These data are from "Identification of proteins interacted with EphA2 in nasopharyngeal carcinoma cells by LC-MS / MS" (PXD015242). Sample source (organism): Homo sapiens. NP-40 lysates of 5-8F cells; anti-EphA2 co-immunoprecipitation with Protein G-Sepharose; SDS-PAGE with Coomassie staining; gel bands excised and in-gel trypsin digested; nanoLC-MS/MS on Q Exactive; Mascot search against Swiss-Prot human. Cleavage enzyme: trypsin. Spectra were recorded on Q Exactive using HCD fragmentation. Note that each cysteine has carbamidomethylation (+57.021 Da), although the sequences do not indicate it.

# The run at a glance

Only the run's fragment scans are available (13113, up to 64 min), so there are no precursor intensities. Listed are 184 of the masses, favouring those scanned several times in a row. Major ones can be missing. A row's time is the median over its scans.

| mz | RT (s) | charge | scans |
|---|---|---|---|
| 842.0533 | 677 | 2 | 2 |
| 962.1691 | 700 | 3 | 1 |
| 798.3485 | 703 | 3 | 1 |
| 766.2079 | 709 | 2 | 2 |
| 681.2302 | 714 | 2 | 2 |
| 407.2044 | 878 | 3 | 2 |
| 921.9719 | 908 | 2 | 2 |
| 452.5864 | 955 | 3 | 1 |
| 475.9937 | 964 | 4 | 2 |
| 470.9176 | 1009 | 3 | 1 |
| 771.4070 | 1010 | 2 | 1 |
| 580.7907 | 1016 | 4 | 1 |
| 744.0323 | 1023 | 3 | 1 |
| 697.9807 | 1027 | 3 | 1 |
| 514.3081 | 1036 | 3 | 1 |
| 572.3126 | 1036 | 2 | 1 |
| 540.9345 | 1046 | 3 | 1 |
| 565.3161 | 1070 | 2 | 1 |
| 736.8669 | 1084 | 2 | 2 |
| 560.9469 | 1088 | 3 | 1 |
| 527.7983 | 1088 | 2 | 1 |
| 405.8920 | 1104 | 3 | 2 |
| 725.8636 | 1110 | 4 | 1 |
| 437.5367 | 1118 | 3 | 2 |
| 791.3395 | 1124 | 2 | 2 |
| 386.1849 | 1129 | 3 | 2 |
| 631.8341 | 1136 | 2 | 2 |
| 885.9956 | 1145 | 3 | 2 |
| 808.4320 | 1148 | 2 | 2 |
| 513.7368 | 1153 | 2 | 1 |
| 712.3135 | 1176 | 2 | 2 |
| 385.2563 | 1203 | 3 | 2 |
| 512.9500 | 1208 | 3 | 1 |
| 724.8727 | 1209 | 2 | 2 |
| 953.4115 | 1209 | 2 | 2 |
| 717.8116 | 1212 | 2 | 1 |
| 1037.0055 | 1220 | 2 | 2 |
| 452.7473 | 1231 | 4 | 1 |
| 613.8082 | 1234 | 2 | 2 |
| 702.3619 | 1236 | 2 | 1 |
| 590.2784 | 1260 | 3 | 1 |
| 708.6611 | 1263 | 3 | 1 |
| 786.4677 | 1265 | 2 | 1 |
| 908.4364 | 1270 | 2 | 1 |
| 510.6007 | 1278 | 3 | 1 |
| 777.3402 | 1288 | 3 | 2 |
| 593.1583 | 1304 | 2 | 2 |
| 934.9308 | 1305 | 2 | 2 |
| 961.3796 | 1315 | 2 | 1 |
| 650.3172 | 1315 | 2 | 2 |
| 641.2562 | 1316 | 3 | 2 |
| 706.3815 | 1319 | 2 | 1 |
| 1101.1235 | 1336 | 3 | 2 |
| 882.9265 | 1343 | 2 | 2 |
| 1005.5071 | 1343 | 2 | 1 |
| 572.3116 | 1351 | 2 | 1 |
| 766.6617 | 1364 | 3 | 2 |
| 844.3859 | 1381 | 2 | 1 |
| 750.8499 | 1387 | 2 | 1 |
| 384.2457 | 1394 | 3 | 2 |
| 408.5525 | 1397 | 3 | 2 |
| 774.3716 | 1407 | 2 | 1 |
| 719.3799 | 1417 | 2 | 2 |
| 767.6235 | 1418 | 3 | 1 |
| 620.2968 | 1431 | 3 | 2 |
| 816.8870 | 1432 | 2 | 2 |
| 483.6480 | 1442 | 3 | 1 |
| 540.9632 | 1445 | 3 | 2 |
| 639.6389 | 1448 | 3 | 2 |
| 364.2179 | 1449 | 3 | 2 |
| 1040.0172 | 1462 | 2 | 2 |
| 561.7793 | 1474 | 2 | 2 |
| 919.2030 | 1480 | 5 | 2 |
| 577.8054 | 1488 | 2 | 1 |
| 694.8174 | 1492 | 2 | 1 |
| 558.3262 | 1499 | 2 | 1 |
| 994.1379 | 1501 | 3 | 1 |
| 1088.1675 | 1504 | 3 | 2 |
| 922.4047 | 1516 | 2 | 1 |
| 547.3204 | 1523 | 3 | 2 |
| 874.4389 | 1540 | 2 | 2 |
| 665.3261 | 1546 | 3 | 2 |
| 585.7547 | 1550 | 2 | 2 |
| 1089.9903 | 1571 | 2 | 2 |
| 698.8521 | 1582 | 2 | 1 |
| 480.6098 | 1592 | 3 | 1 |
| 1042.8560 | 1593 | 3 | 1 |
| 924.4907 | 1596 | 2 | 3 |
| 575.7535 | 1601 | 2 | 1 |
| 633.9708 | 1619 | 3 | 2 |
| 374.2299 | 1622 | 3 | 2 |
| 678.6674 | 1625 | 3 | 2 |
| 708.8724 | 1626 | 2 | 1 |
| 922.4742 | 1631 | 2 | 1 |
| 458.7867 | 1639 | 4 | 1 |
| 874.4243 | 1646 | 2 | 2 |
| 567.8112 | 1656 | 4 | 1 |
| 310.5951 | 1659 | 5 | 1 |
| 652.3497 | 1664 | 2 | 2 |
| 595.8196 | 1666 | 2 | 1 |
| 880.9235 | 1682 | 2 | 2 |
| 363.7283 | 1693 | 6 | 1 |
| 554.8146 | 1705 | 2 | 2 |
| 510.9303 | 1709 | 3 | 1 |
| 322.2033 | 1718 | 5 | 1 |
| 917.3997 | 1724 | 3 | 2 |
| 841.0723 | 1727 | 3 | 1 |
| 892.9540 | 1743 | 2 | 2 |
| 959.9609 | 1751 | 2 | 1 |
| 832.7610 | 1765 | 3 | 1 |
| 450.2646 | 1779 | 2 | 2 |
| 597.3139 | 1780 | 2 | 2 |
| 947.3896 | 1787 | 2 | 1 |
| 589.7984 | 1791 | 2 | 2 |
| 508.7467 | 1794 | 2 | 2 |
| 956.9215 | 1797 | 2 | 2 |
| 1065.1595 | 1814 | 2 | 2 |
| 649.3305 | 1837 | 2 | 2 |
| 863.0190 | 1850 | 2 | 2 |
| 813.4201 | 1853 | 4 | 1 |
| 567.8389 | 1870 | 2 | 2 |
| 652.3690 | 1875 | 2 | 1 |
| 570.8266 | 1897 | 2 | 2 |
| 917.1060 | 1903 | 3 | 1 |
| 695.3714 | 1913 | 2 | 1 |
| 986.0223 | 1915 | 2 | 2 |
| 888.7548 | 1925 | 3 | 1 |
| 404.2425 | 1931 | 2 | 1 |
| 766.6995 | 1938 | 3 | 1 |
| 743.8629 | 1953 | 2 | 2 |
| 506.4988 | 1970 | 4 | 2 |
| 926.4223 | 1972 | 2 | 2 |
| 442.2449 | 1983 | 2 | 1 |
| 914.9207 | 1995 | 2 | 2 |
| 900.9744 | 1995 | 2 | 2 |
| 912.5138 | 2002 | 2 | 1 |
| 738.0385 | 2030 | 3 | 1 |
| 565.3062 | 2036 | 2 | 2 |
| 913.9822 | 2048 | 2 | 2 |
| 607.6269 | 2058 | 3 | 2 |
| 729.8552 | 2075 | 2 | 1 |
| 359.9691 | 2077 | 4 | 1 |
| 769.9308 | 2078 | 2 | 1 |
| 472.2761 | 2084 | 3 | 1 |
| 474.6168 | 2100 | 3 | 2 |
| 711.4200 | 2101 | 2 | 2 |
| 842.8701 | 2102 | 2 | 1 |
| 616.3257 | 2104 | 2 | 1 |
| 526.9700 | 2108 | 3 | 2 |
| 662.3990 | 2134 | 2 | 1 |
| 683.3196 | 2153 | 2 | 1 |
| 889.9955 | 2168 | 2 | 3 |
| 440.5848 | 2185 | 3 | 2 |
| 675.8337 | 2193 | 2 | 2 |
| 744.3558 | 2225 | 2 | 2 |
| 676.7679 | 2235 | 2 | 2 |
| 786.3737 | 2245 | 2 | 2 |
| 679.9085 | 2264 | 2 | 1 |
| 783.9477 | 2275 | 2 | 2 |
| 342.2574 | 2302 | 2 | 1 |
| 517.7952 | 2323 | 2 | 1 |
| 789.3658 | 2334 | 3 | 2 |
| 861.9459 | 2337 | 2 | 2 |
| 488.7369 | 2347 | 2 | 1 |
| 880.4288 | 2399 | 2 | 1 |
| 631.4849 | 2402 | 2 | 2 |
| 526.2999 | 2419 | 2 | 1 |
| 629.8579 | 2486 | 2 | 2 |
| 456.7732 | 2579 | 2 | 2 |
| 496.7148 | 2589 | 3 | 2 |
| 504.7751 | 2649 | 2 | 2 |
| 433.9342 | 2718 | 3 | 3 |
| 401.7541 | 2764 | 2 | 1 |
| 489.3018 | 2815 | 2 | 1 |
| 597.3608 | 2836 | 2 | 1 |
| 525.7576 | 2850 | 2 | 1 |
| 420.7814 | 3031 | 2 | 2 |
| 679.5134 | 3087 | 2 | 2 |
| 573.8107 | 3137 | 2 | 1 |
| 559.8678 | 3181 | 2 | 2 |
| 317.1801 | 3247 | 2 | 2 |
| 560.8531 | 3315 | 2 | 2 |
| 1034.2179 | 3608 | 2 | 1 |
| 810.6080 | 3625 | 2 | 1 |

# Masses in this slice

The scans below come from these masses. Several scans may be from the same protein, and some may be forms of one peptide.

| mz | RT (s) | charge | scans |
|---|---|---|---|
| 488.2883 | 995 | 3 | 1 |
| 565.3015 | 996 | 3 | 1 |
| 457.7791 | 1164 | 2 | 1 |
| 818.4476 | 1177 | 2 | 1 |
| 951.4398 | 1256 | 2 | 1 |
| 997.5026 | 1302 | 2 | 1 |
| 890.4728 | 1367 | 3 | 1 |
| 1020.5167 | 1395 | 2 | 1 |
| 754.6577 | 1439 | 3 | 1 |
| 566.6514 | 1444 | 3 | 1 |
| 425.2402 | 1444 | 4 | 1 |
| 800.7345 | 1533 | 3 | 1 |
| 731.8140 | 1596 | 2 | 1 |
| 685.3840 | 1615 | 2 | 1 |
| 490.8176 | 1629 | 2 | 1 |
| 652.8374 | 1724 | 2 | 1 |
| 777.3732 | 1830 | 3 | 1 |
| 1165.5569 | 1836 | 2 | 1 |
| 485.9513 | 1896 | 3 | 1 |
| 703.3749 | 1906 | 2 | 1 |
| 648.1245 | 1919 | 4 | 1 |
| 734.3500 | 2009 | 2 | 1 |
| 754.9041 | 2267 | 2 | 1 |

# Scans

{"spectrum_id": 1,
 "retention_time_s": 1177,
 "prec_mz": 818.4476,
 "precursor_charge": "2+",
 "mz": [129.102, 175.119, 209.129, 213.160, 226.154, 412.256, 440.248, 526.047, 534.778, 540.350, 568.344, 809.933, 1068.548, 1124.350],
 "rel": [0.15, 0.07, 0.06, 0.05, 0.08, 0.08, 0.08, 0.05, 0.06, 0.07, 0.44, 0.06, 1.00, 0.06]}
Peptide: KPSVGVPPPASPSYPR
Chance of being right: 90%
Labelled peaks:
1068.548	y10
568.344	b6
440.248	internal PSVGV
226.154	b2
412.256	b4
175.119	y1
540.350	a6
209.129	b2-NH3
534.778	y10²⁺
809.933	parent-NH3²⁺

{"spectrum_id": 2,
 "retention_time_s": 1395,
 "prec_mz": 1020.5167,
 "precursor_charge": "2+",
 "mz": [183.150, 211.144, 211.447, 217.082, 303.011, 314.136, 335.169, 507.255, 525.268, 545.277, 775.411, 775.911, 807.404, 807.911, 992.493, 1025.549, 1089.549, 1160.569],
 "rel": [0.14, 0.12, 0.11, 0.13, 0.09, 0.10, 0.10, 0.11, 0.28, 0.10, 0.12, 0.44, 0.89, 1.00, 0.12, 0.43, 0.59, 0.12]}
Peptide: SEPLPPSATAPPPPGPM[+15.9949]QPR
Chance of being right: 90%
Labelled peaks:
807.911	y16²⁺ M+1
807.404	y16²⁺
1089.549	y10
1025.549	y10-CH4SO
525.268	internal PPSATA
183.150	internal PL-CO
217.082	b2
211.144	internal PL
1160.569	y11
775.411	y16-CH4SO²⁺
992.493	y9
314.136	b3
545.277	y10²⁺

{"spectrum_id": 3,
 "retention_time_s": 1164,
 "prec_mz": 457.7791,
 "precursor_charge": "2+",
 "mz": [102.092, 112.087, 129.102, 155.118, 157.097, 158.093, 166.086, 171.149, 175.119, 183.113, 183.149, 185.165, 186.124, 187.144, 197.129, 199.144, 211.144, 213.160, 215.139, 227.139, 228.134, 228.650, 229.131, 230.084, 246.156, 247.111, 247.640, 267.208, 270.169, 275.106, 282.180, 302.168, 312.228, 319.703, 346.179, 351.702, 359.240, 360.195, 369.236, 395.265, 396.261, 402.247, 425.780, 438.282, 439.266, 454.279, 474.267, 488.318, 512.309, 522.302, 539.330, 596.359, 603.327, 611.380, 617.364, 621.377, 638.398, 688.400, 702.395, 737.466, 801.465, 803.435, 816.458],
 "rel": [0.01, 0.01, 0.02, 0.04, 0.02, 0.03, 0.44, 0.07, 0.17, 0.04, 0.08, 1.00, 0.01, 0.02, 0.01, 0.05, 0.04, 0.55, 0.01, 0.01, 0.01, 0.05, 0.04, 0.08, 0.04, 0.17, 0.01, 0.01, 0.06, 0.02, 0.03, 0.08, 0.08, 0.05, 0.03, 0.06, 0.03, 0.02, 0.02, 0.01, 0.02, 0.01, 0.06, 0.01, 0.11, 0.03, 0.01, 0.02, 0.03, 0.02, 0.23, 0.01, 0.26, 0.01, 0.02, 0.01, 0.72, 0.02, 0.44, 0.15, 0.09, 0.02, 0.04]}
Peptide: IVVM[+15.9949]PIAR
Chance of being right: 99%
Labelled peaks:
185.165	a2
638.398	y6-CH4SO
213.160	b2
702.395	y6
603.327	y5
539.330	y5-CH4SO
175.119	y1
247.111	internal VM[+15.9949]
737.466	y7-CH4SO
439.266	y4-NH3
801.465	y7
312.228	b3
183.149	internal PI-CO
302.168	y5²⁺
171.149	internal VV-CO
425.780	parent-CH4SO²⁺
351.702	y6²⁺
270.169	y5-CH4SO²⁺
319.703	y6-CH4SO²⁺
228.650	y4²⁺
199.144	internal VV
246.156	y2
211.144	internal PI
229.131	y2-NH3
282.180	internal PIA
346.179	internal VVM[+15.9949]
158.093	y1-NH3
359.240	y3
438.282	y4-H2O
112.087	R-NH3 immonium
395.265	b4-CH4SO
Likely interfering peptide: VGAAEIISR [z=2] - b2 157.097, b3 228.134, y4 488.318, y5 617.364, y6 688.400, y8 816.458

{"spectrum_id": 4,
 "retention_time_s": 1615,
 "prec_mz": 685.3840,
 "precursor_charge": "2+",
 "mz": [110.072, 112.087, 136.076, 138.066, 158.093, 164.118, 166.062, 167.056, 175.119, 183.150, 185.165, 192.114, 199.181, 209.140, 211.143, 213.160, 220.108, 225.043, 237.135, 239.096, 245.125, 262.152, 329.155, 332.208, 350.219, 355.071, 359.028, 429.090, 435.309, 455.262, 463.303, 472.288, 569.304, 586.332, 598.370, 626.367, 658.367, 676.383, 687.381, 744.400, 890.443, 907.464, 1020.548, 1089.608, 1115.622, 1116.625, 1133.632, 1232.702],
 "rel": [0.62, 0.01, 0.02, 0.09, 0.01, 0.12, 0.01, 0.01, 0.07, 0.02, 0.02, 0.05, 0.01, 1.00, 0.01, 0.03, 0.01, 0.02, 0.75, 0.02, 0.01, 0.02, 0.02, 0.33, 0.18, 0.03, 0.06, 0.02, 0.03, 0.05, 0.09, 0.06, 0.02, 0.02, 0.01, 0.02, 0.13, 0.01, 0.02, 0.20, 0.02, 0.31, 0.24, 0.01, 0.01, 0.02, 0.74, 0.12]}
Peptide: HVLLYGTNPLSR
Chance of being right: 99%
Labelled peaks:
209.140	a2
237.135	b2
1133.632	y10
110.072	H immonium
332.208	b3-H2O
907.464	y8
1020.548	y9
744.400	y7
350.219	b3
1232.702	y11
463.303	b4
175.119	y1
472.288	y4
455.262	y4-NH3
435.309	a4
213.160	internal VL
687.381	y6
185.165	internal VL-CO
626.367	b5
586.332	y5
569.304	y5-NH3
1116.625	y10-H2O M+1
262.152	y2
183.150	internal PL-CO
890.443	y8-NH3
136.076	Y immonium
245.125	y2-NH3
1115.622	y10-H2O
211.143	internal PL
676.383	parent-H2O²⁺
112.087	R-NH3 immonium
598.370	a5
158.093	y1-NH3

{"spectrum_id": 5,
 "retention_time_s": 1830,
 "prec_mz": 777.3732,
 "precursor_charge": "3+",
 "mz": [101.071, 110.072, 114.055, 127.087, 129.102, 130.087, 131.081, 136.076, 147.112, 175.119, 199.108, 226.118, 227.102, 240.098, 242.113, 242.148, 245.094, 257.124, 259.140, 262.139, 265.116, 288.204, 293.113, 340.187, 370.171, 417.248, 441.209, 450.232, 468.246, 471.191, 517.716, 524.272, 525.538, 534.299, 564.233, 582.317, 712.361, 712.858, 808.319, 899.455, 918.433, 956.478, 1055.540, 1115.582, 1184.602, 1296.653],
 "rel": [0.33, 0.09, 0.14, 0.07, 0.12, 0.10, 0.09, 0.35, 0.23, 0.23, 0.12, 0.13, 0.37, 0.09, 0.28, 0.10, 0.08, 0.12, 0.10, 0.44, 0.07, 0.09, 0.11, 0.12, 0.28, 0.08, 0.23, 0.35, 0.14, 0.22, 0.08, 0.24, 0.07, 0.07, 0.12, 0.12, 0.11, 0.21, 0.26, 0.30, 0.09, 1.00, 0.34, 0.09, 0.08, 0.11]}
Peptide: LSM[+15.9949]DTPM[+15.9949]PELQVGPQEQELR
Chance of being right: 90%
Labelled peaks:
956.478	y8
450.232	y7²⁺
1055.540	y9
101.071	Q immonium
899.455	y7
808.319	b7
175.119	y1
471.191	internal PM[+15.9949]PE
468.246	internal PELQ
340.187	internal PEL
564.233	b5
288.204	y2
417.248	y3

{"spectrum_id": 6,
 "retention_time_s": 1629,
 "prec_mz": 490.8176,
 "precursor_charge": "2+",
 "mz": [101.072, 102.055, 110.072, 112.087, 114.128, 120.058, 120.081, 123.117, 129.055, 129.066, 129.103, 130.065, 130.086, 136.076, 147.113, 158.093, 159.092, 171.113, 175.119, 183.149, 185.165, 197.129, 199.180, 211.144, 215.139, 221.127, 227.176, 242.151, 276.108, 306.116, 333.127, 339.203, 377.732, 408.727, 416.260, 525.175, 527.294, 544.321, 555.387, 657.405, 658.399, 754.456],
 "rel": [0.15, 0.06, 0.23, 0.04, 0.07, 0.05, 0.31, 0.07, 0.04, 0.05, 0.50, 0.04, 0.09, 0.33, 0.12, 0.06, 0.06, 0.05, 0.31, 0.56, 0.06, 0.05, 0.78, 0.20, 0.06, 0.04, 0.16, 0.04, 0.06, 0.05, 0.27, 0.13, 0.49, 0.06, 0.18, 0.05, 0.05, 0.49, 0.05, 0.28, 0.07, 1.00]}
Peptide: IIPLQLQR
Chance of being right: 99%
Labelled peaks:
754.456	y6
199.180	a2
183.149	internal IP-CO
544.321	y4
377.732	y6²⁺
175.119	y1
657.405	y5
211.144	internal IP
416.260	y3
227.176	b2
101.072	Q immonium
339.203	internal PLQ
158.093	y1-NH3
527.294	y4-NH3
112.087	R-NH3 immonium
242.151	internal LQ

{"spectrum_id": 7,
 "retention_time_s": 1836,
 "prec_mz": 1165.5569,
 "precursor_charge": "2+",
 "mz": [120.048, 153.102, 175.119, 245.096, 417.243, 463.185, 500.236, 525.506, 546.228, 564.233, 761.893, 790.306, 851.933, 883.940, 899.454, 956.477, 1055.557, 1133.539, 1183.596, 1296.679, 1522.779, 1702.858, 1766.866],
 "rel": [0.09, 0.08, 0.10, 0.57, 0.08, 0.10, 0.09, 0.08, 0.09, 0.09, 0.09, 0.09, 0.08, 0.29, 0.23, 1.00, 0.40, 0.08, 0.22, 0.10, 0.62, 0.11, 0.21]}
The same neutral mass as scan 5, at another charge and at about the same time. Recurring here: scan 5's b5, y1, y3, y7, y8 and y9.
Peptide: LSM[+15.9949]DTPM[+15.9949]PELQVGPQEQELR
Chance of being right: 99%
Labelled peaks:
956.477	y8
1522.779	y13
245.096	internal PM[+15.9949]
1055.557	y9
883.940	y15²⁺
899.454	y7
1183.596	y10
1766.866	y15
1702.858	y15-CH4SO
175.119	y1
1296.679	y11
463.185	b4
500.236	b5-CH4SO
564.233	b5
790.306	b7-H2O
761.893	y13²⁺
546.228	b5-H2O
851.933	y15-CH4SO²⁺
417.243	y3

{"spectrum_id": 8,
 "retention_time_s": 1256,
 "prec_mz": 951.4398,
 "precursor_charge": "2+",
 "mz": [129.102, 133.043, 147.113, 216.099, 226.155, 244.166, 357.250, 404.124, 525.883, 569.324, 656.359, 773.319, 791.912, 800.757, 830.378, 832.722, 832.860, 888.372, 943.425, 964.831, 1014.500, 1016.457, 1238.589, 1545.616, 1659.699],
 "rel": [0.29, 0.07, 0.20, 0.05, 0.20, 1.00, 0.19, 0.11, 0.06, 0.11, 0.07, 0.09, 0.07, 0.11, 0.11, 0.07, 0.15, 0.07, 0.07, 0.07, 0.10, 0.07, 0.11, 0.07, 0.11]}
Peptide: NECFLSHKDDSPDLPK
Chance of being right: 99%
Labelled peaks:
244.166	y2
129.102	y1-H2O
147.113	y1
226.155	y2-H2O
357.250	y3
404.124	b3
569.324	y5
1238.589	y11
1014.500	y9
773.319	b13²⁺
1545.616	b13
888.372	b7
656.359	y6
133.043	C(cam) immonium
1016.457	b8
216.099	a2

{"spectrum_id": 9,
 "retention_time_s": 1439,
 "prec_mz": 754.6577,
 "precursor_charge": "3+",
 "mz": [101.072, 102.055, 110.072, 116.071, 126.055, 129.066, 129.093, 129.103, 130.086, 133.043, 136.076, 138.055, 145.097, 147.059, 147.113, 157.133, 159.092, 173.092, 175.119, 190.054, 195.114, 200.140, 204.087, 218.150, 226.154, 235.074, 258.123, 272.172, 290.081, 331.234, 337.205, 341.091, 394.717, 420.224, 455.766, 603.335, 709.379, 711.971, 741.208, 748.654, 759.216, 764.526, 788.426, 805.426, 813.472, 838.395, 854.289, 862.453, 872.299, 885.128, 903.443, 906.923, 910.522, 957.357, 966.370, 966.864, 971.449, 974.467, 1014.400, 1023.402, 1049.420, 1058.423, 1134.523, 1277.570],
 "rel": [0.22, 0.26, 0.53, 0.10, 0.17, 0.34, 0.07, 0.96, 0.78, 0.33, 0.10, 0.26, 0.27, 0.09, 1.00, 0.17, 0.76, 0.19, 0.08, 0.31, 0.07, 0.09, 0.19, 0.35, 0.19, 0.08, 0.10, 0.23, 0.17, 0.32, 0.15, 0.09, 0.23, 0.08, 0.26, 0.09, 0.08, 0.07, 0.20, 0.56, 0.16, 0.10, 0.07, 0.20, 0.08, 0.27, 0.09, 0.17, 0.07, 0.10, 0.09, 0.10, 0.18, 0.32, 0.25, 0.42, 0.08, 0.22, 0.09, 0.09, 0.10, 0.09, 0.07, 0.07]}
Peptide: ECCHGDLLE[+14.0157]CADDRADLAK
Chance of being right: 90%
Labelled peaks:
147.113	y1
129.103	y1-H2O
130.086	y1-NH3
748.654	parent-H2O³⁺
110.072	H immonium
966.864	b16²⁺ M+1
218.150	y2
133.043	C(cam) immonium
957.357	b16-H2O²⁺
331.234	y3
838.395	y15²⁺
102.055	a1
966.370	b16²⁺
394.717	y7²⁺
741.208	b6-H2O
290.081	b2
759.216	b6
337.205	y6²⁺
906.923	y16²⁺
1049.420	b18-H2O²⁺
1014.400	b17-NH3²⁺
903.443	y8
854.289	b7-H2O
1058.423	b18²⁺
200.140	y2-H2O
788.426	y7
1277.570	y11
872.299	b7
1134.523	y10

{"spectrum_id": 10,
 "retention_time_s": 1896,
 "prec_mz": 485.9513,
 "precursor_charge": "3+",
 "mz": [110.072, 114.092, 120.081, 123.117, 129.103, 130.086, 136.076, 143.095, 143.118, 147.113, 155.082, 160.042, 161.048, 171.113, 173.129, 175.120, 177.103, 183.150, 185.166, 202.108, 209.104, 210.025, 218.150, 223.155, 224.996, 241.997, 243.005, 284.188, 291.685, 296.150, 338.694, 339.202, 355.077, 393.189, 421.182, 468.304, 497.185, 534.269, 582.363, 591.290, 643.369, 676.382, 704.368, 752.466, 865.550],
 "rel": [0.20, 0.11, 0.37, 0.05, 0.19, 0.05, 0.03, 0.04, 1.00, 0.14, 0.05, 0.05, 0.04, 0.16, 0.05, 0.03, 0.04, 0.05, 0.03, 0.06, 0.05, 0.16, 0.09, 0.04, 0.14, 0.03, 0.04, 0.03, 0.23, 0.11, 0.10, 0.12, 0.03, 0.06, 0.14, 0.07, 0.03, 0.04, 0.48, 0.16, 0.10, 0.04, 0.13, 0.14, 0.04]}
Peptide: GLPDAHLGLPPGLAK
Chance of being right: 90%
Labelled peaks:
143.118	a2
582.363	y6
291.685	y6²⁺
110.072	H immonium
129.103	y1-H2O
591.290	b6
171.113	b2
147.113	y1
421.182	internal PDAH
752.466	y8
704.368	b7
339.202	internal PGLA
296.150	b6²⁺
643.369	y13²⁺
218.150	y2
155.082	internal PG
130.086	y1-NH3
209.104	internal AH
534.269	internal PDAHL
865.550	y9
676.382	a7

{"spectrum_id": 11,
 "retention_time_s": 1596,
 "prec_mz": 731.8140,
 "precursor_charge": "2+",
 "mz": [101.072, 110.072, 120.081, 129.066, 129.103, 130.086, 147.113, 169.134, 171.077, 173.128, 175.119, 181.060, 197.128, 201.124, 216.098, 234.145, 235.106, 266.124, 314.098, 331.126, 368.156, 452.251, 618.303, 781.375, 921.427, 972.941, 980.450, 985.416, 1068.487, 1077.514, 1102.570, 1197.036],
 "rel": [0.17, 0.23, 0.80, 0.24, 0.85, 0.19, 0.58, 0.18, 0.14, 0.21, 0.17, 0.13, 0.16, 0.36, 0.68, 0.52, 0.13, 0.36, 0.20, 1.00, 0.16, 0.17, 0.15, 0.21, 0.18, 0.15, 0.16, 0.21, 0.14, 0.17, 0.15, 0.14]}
Peptide: TNDFGM[+15.9949]AEEFASK
Chance of being right: 99%
Labelled peaks:
331.126	b3
129.103	y1-H2O
120.081	F immonium
216.098	b2
147.113	y1
234.145	y2
781.375	y7
314.098	b3-NH3
130.086	y1-NH3
921.427	y9-CH4SO
452.251	y4

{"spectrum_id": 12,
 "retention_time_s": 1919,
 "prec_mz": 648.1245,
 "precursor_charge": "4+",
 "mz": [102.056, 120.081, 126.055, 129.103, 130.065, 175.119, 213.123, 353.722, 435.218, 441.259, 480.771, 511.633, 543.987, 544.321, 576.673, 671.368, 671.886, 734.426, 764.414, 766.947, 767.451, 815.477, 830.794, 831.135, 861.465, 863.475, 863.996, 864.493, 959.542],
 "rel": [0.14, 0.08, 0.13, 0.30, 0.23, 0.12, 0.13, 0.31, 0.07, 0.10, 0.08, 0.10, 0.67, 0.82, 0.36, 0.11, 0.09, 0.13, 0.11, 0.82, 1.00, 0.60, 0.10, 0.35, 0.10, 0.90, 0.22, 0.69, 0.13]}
Peptide: VGQRPPVEPPPE[+14.0157]PTLLALQRPQR
Chance of being right: 25%
Next best: VGQRPPVEPPPEPTLLALQR[+14.0157]PQR [5%]
These differ only in where the modification sits.
Labelled peaks for the leading candidate:
767.451	y13²⁺ M+1
863.475	b8
766.947	y13²⁺
544.321	y14³⁺ M+1
543.987	y14³⁺
815.477	y14²⁺
129.103	a2
863.996	y15²⁺
102.056	E immonium
734.426	b7
175.119	y1
511.633	y13³⁺
830.794	y22³⁺
441.259	b4
480.771	b9²⁺

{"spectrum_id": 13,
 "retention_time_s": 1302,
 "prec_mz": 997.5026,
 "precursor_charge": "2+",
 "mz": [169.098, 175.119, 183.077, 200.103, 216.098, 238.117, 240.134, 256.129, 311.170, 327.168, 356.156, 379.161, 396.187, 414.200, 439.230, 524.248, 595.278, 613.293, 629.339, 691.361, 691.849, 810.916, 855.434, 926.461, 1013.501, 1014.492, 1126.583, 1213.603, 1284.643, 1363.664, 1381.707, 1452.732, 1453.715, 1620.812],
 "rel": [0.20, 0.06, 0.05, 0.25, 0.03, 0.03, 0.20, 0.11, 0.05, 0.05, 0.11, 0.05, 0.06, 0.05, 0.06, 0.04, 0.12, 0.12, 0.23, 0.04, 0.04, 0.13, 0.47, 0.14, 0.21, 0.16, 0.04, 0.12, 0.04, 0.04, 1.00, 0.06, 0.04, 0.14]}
Peptide: AQSSPAAPASLSAPEPASQAR
Chance of being right: 99%
Labelled peaks:
1381.707	y14
855.434	y8
200.103	b2
629.339	y6
1013.501	y10
240.134	internal PAA
169.098	internal PA
1620.812	b18
926.461	y9
810.916	y17²⁺
595.278	b7-H2O
1213.603	y12
613.293	b7
356.156	b4-H2O
256.129	internal SPA
175.119	y1
1452.732	y15
327.168	internal SPAA
183.077	b2-NH3
311.170	internal AAPA
691.361	y14²⁺
1126.583	y11
1284.643	y13
524.248	b6-H2O
238.117	internal SPA-H2O
216.098	internal QS

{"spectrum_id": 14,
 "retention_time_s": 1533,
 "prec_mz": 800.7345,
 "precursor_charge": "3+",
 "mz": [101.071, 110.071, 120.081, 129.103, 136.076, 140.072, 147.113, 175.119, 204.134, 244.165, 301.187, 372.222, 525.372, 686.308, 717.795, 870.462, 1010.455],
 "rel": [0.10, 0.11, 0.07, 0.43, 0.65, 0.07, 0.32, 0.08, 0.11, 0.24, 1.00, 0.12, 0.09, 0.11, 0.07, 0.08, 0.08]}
Peptide: KPQTVAASSIYSM[+15.9949]YTQQQAPGK
Chance of being right: 60%
Labelled peaks:
301.187	y3
136.076	Y immonium
129.103	y1-H2O
147.113	y1
372.222	y4
204.134	y2
101.071	Q immonium
870.462	b9

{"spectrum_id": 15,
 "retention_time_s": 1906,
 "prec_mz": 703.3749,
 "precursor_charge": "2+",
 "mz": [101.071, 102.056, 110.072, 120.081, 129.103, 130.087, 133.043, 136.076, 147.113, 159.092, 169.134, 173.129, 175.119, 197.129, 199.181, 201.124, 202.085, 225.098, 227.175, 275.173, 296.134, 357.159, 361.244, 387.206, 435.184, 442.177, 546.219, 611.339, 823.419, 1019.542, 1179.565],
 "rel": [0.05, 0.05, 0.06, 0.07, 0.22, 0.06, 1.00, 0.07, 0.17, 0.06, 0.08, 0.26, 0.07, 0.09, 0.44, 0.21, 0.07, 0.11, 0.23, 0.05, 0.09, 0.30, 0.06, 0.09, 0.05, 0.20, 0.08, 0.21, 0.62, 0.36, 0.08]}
Peptide: LLCPVPDSYTLK
Chance of being right: 99%
Labelled peaks:
133.043	C(cam) immonium
823.419	y7
199.181	a2
1019.542	y9
357.159	internal CPV
227.175	b2
129.103	y1-H2O
611.339	y5
147.113	y1
387.206	b3
197.129	internal PV
1179.565	y10
169.134	internal PV-CO
136.076	Y immonium
130.087	y1-NH3
361.244	y3

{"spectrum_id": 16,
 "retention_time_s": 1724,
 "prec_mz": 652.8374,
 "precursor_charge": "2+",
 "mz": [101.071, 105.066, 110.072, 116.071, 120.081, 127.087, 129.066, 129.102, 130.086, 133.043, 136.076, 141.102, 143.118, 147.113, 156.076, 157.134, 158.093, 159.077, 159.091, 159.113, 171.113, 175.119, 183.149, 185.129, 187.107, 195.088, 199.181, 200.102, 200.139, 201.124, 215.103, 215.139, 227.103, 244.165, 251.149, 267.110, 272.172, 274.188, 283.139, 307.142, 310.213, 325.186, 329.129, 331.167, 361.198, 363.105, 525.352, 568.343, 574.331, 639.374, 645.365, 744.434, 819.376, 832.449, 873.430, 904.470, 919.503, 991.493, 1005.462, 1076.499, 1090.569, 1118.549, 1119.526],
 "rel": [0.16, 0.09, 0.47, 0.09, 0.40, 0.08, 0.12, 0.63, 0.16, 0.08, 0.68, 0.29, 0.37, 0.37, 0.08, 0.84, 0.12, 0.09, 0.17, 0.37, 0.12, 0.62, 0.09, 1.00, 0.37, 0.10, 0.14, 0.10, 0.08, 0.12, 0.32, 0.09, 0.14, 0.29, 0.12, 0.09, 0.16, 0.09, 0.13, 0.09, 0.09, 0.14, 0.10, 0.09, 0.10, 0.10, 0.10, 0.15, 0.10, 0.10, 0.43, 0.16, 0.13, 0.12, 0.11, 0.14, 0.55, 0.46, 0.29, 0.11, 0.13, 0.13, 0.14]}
Peptide: VDVSCVAGQLTR
Chance of being right: 99%
Labelled peaks:
175.119	y1
991.493	y9
645.365	y6
187.107	a2
215.103	b2
101.071	Q immonium
744.434	y7
904.470	y8
1090.569	y10
158.093	y1-NH3
574.331	y5
133.043	C(cam) immonium

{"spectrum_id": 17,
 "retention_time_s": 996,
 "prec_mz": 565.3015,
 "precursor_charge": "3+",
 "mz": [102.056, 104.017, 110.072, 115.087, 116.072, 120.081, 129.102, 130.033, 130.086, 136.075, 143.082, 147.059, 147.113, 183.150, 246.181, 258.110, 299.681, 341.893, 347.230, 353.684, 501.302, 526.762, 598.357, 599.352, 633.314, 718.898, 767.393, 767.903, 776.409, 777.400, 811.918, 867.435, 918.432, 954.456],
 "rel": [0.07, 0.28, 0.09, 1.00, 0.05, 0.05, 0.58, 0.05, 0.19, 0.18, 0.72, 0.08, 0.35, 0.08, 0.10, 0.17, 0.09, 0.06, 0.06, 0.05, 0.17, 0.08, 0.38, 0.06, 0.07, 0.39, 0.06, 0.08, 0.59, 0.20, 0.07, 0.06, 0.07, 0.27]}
Peptide: AADGGERPLAASPPGTVK
Chance of being right: 99%
Labelled peaks:
115.087	a2
143.082	b2
776.409	y16²⁺
129.102	y1-H2O
718.898	y15²⁺
598.357	y6
147.113	y1
130.086	y1-NH3
501.302	y5
258.110	b3
246.181	y2
299.681	y6²⁺
767.903	y16-NH3²⁺
811.918	y17²⁺
102.056	E immonium
347.230	y3
867.435	b9

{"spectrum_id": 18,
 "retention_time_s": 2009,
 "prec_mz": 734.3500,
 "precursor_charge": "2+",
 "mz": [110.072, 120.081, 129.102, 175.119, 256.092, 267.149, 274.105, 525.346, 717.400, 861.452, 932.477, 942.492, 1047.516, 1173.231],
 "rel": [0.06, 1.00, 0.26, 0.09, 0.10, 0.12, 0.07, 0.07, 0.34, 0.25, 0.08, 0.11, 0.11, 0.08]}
Peptide: DGTFDAGSPGFQLR
Chance of being right: 90%
Labelled peaks:
120.081	F immonium
717.400	y6
861.452	y8
1047.516	y10
256.092	b3-H2O
175.119	y1
932.477	y9
274.105	b3

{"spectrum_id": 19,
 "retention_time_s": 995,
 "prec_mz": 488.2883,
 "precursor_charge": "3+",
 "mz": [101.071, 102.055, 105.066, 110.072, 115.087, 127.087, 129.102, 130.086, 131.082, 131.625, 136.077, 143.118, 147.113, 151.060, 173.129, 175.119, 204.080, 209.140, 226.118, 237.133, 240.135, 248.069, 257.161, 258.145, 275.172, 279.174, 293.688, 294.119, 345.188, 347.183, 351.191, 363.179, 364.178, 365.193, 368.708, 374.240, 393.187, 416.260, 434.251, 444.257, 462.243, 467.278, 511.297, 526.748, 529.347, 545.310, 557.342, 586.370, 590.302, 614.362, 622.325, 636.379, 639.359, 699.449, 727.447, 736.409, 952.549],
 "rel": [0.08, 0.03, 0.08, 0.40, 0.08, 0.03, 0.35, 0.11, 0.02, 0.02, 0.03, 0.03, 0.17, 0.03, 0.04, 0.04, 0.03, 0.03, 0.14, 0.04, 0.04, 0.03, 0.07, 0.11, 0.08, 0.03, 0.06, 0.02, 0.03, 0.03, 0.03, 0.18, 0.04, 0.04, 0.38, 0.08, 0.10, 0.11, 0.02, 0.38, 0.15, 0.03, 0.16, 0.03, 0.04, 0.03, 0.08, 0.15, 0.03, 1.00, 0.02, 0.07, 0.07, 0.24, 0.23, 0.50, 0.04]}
Peptide: RSTVLGLPQHVQK
Chance of being right: 99%
Labelled peaks:
614.362	b6
736.409	y6
110.072	H immonium
368.708	y6²⁺
444.257	b4
129.102	y1-H2O
699.449	a7
727.447	b7
363.179	internal PQH
147.113	y1
511.297	y4
462.243	internal PQHV
586.370	a6
226.118	internal PQ
258.145	y2-NH3
130.086	y1-NH3
416.260	a4
275.172	y2
374.240	y3
101.071	Q immonium
557.342	b5
639.359	y5
257.161	y2-H2O
237.133	internal HV
952.549	b9
365.193	internal QHV
529.347	a5
345.188	b3
590.302	internal PQHVQ
279.174	b5²⁺
545.310	b10²⁺
209.140	internal HV-CO
622.325	y5-NH3

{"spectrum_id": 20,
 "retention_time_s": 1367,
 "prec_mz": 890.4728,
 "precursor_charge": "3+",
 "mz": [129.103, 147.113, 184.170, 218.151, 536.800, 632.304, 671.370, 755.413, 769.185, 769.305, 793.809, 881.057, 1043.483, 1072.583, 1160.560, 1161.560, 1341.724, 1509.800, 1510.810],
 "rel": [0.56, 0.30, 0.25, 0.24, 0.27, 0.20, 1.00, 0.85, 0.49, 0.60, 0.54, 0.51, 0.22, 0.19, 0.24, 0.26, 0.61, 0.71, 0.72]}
Peptide: VKDM[+15.9949]AAPGTSSVPAPTAGNAEKLEIAK
Chance of being right: 60%
Labelled peaks:
671.370	y13²⁺
755.413	y15²⁺
1510.810	y15 M+1
1509.800	y15
1341.724	y13
129.103	y1-H2O
147.113	y1
536.800	y10²⁺
1161.560	b24-NH3²⁺
1160.560	b12
218.151	y2
1043.483	b11-H2O
632.304	b6
1072.583	y10

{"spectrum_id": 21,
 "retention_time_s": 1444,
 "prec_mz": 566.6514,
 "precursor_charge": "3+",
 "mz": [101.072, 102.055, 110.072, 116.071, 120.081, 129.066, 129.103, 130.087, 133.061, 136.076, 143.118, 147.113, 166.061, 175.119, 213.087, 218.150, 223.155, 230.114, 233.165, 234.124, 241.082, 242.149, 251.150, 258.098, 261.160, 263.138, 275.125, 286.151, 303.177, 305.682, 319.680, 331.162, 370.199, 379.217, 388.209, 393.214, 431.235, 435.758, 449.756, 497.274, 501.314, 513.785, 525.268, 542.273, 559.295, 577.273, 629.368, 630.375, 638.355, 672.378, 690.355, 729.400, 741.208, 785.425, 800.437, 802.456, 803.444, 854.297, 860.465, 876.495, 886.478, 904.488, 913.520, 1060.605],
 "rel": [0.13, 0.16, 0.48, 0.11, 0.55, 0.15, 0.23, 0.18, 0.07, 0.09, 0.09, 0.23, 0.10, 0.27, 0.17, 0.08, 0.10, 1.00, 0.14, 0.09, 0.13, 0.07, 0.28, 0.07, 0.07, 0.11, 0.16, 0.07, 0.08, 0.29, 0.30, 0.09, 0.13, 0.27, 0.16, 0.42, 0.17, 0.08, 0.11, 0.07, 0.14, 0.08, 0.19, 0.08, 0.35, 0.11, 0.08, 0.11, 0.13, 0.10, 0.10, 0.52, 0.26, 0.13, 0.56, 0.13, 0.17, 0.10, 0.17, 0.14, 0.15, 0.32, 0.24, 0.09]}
Peptide: LHHHLFLAGLQQQR
Chance of being right: 99%
Labelled peaks:
800.437	y7
120.081	F immonium
729.400	y6
110.072	H immonium
393.214	b6²⁺
559.295	y4
319.680	b5²⁺
251.150	b2
175.119	y1
913.520	y8
525.268	b4
431.235	y3
388.209	b3
275.125	internal HH
129.066	internal AG
233.165	internal LF-CO
785.425	b6
101.072	Q immonium
370.199	b3-H2O
638.355	b5
449.756	b7²⁺
263.138	b4²⁺
223.155	a2
672.378	y5
542.273	y4-NH3
513.785	b9²⁺
303.177	y2
497.274	a4
286.151	y2-NH3
242.149	internal LQ
261.160	internal LF

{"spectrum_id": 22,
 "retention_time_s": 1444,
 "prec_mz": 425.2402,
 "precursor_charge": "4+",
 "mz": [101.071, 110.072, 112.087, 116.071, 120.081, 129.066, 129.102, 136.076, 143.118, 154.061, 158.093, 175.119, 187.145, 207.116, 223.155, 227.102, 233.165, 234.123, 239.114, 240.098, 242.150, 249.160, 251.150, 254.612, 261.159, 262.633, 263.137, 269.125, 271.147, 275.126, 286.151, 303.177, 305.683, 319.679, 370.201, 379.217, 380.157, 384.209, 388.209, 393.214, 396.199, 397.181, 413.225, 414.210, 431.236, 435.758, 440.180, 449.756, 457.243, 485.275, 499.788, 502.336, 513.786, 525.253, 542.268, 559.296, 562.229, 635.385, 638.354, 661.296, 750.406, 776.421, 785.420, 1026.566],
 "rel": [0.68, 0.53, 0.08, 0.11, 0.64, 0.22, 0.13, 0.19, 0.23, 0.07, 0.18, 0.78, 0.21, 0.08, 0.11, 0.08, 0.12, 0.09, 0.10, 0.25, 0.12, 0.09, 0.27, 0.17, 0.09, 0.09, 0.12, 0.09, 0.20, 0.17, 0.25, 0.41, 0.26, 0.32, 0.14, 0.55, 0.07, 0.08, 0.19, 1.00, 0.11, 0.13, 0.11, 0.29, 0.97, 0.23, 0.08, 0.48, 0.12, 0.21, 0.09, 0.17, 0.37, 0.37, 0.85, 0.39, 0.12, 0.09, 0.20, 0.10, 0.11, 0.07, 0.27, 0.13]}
Same neutral mass as scan 21, in a different charge state and at about the same time. Recurring here: scan 21's b6, b6²⁺, b7²⁺, b9²⁺, y1, y2, y3 and y4.
Peptide: LHHHLFLAGLQQQR
Chance of being right: 99%
Labelled peaks:
393.214	b6²⁺
431.236	y3
542.268	y4-NH3
175.119	y1
101.071	Q immonium
120.081	F immonium
110.072	H immonium
449.756	b7²⁺
303.177	y2
559.296	y4
513.786	b9²⁺
319.679	b5²⁺
414.210	y3-NH3
251.150	b2
785.420	b6
286.151	y2-NH3
129.066	internal AG
485.275	b8²⁺
638.354	b5
388.209	b3
158.093	y1-NH3
275.126	internal HH
370.201	b3-H2O
1026.566	b9
233.165	internal LF-CO
263.137	b4²⁺
242.150	internal LQ
413.225	y3-H2O
223.155	a2
261.159	internal LF
112.087	R-NH3 immonium
384.209	b6-H2O²⁺

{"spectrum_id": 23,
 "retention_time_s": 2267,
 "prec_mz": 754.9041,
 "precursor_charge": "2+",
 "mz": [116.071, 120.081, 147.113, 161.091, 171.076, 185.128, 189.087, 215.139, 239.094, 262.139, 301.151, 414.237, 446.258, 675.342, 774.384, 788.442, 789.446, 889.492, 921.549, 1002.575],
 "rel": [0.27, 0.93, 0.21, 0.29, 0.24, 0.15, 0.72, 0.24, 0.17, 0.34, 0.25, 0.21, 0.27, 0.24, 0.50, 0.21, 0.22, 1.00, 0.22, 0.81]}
Peptide: STGNFLTLTQAIDK
Chance of being right: 99%
Labelled peaks:
889.492	y8
120.081	F immonium
1002.575	y9
189.087	b2
262.139	y2
161.091	a2
446.258	y4
301.151	internal TQA
171.076	b2-H2O
215.139	internal LT
789.446	y7 M+1
788.442	y7
147.113	y1
185.128	internal AI

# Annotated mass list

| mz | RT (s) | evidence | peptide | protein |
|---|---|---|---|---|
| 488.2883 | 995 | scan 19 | RSTVLGLPQHVQK | NHSL3 |
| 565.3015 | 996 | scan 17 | AADGGERPLAASPPGTVK | WIZ |
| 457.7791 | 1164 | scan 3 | IVVM[+15.9949]PIAR | HDAC7 |
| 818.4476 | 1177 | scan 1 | KPSVGVPPPASPSYPR | NHSL3 |
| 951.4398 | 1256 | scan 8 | NECFLSHKDDSPDLPK | ALB of Bos taurus, a contaminant |
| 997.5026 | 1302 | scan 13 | AQSSPAAPASLSAPEPASQAR | HDAC7 |
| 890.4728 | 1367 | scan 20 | VKDM[+15.9949]AAPGTSSVPAPTAGNAEKLEIAK (uncertain) | DDX46, if the peptide is right |
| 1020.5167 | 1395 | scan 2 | SEPLPPSATAPPPPGPM[+15.9949]QPR | HDAC7 |
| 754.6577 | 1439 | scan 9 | ECCHGDLLE[+14.0157]CADDRADLAK | ALB of Bos taurus, a contaminant |
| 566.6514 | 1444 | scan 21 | LHHHLFLAGLQQQR | HDAC7 |
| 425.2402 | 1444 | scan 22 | LHHHLFLAGLQQQR | HDAC7 |
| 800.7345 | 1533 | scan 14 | KPQTVAASSIYSM[+15.9949]YTQQQAPGK (uncertain) | TP53BP2, if the peptide is right |
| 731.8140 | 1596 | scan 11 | TNDFGM[+15.9949]AEEFASK | TANC1 |
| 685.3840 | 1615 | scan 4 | HVLLYGTNPLSR | HDAC7 |
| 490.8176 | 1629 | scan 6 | IIPLQLQR | USP40 |
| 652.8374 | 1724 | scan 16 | VDVSCVAGQLTR | NPHP4 |
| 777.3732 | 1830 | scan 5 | LSM[+15.9949]DTPM[+15.9949]PELQVGPQEQELR | HDAC7 |
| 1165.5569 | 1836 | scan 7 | LSM[+15.9949]DTPM[+15.9949]PELQVGPQEQELR | HDAC7 |
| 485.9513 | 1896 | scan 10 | GLPDAHLGLPPGLAK | WIZ |
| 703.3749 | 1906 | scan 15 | LLCPVPDSYTLK | USP40 |
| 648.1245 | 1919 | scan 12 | VGQRPPVEPPPE[+14.0157]PTLLALQRPQR (only a guess) | HDAC7, if the peptide is right |
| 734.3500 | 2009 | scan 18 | DGTFDAGSPGFQLR | NPHP4 |
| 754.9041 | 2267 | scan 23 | STGNFLTLTQAIDK | LARS1 |

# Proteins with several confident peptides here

- Scans 1 and 19: 2 peptides of NHS-like protein 3 (NHSL3, Q9P206). These scans cover residues 160-172 and 969-984 of its 1035 residues.
- Scans 2, 3, 4, 5, 7, 13, 21 and 22: 6 peptides of Histone deacetylase 7 (HDAC7, Q8WUI4). These scans cover residues 28-41, 48-67, 358-377, 484-504, 585-596 and 780-787 of its 952 residues. Scan 12 may belong here too.
- Scans 6 and 15: 2 peptides of Ubiquitin carboxyl-terminal hydrolase 40 (USP40, Q9NVE5). These scans cover residues 92-99 and 808-819 of its 1235 residues.
- Scans 8 and 9: 2 peptides of Albumin (ALB, P02769, Bos taurus), a common contaminant. These scans cover residues 123-138 and 267-285 of its 607 residues.
- Scans 10 and 17: 2 peptides of Protein Wiz (WIZ, O95785). These scans cover residues 919-933 and 1506-1523 of its 1651 residues.
- Scans 16 and 18: 2 peptides of Nephrocystin-4 (NPHP4, O75161). These scans cover residues 709-722 and 1236-1247 of its 1426 residues.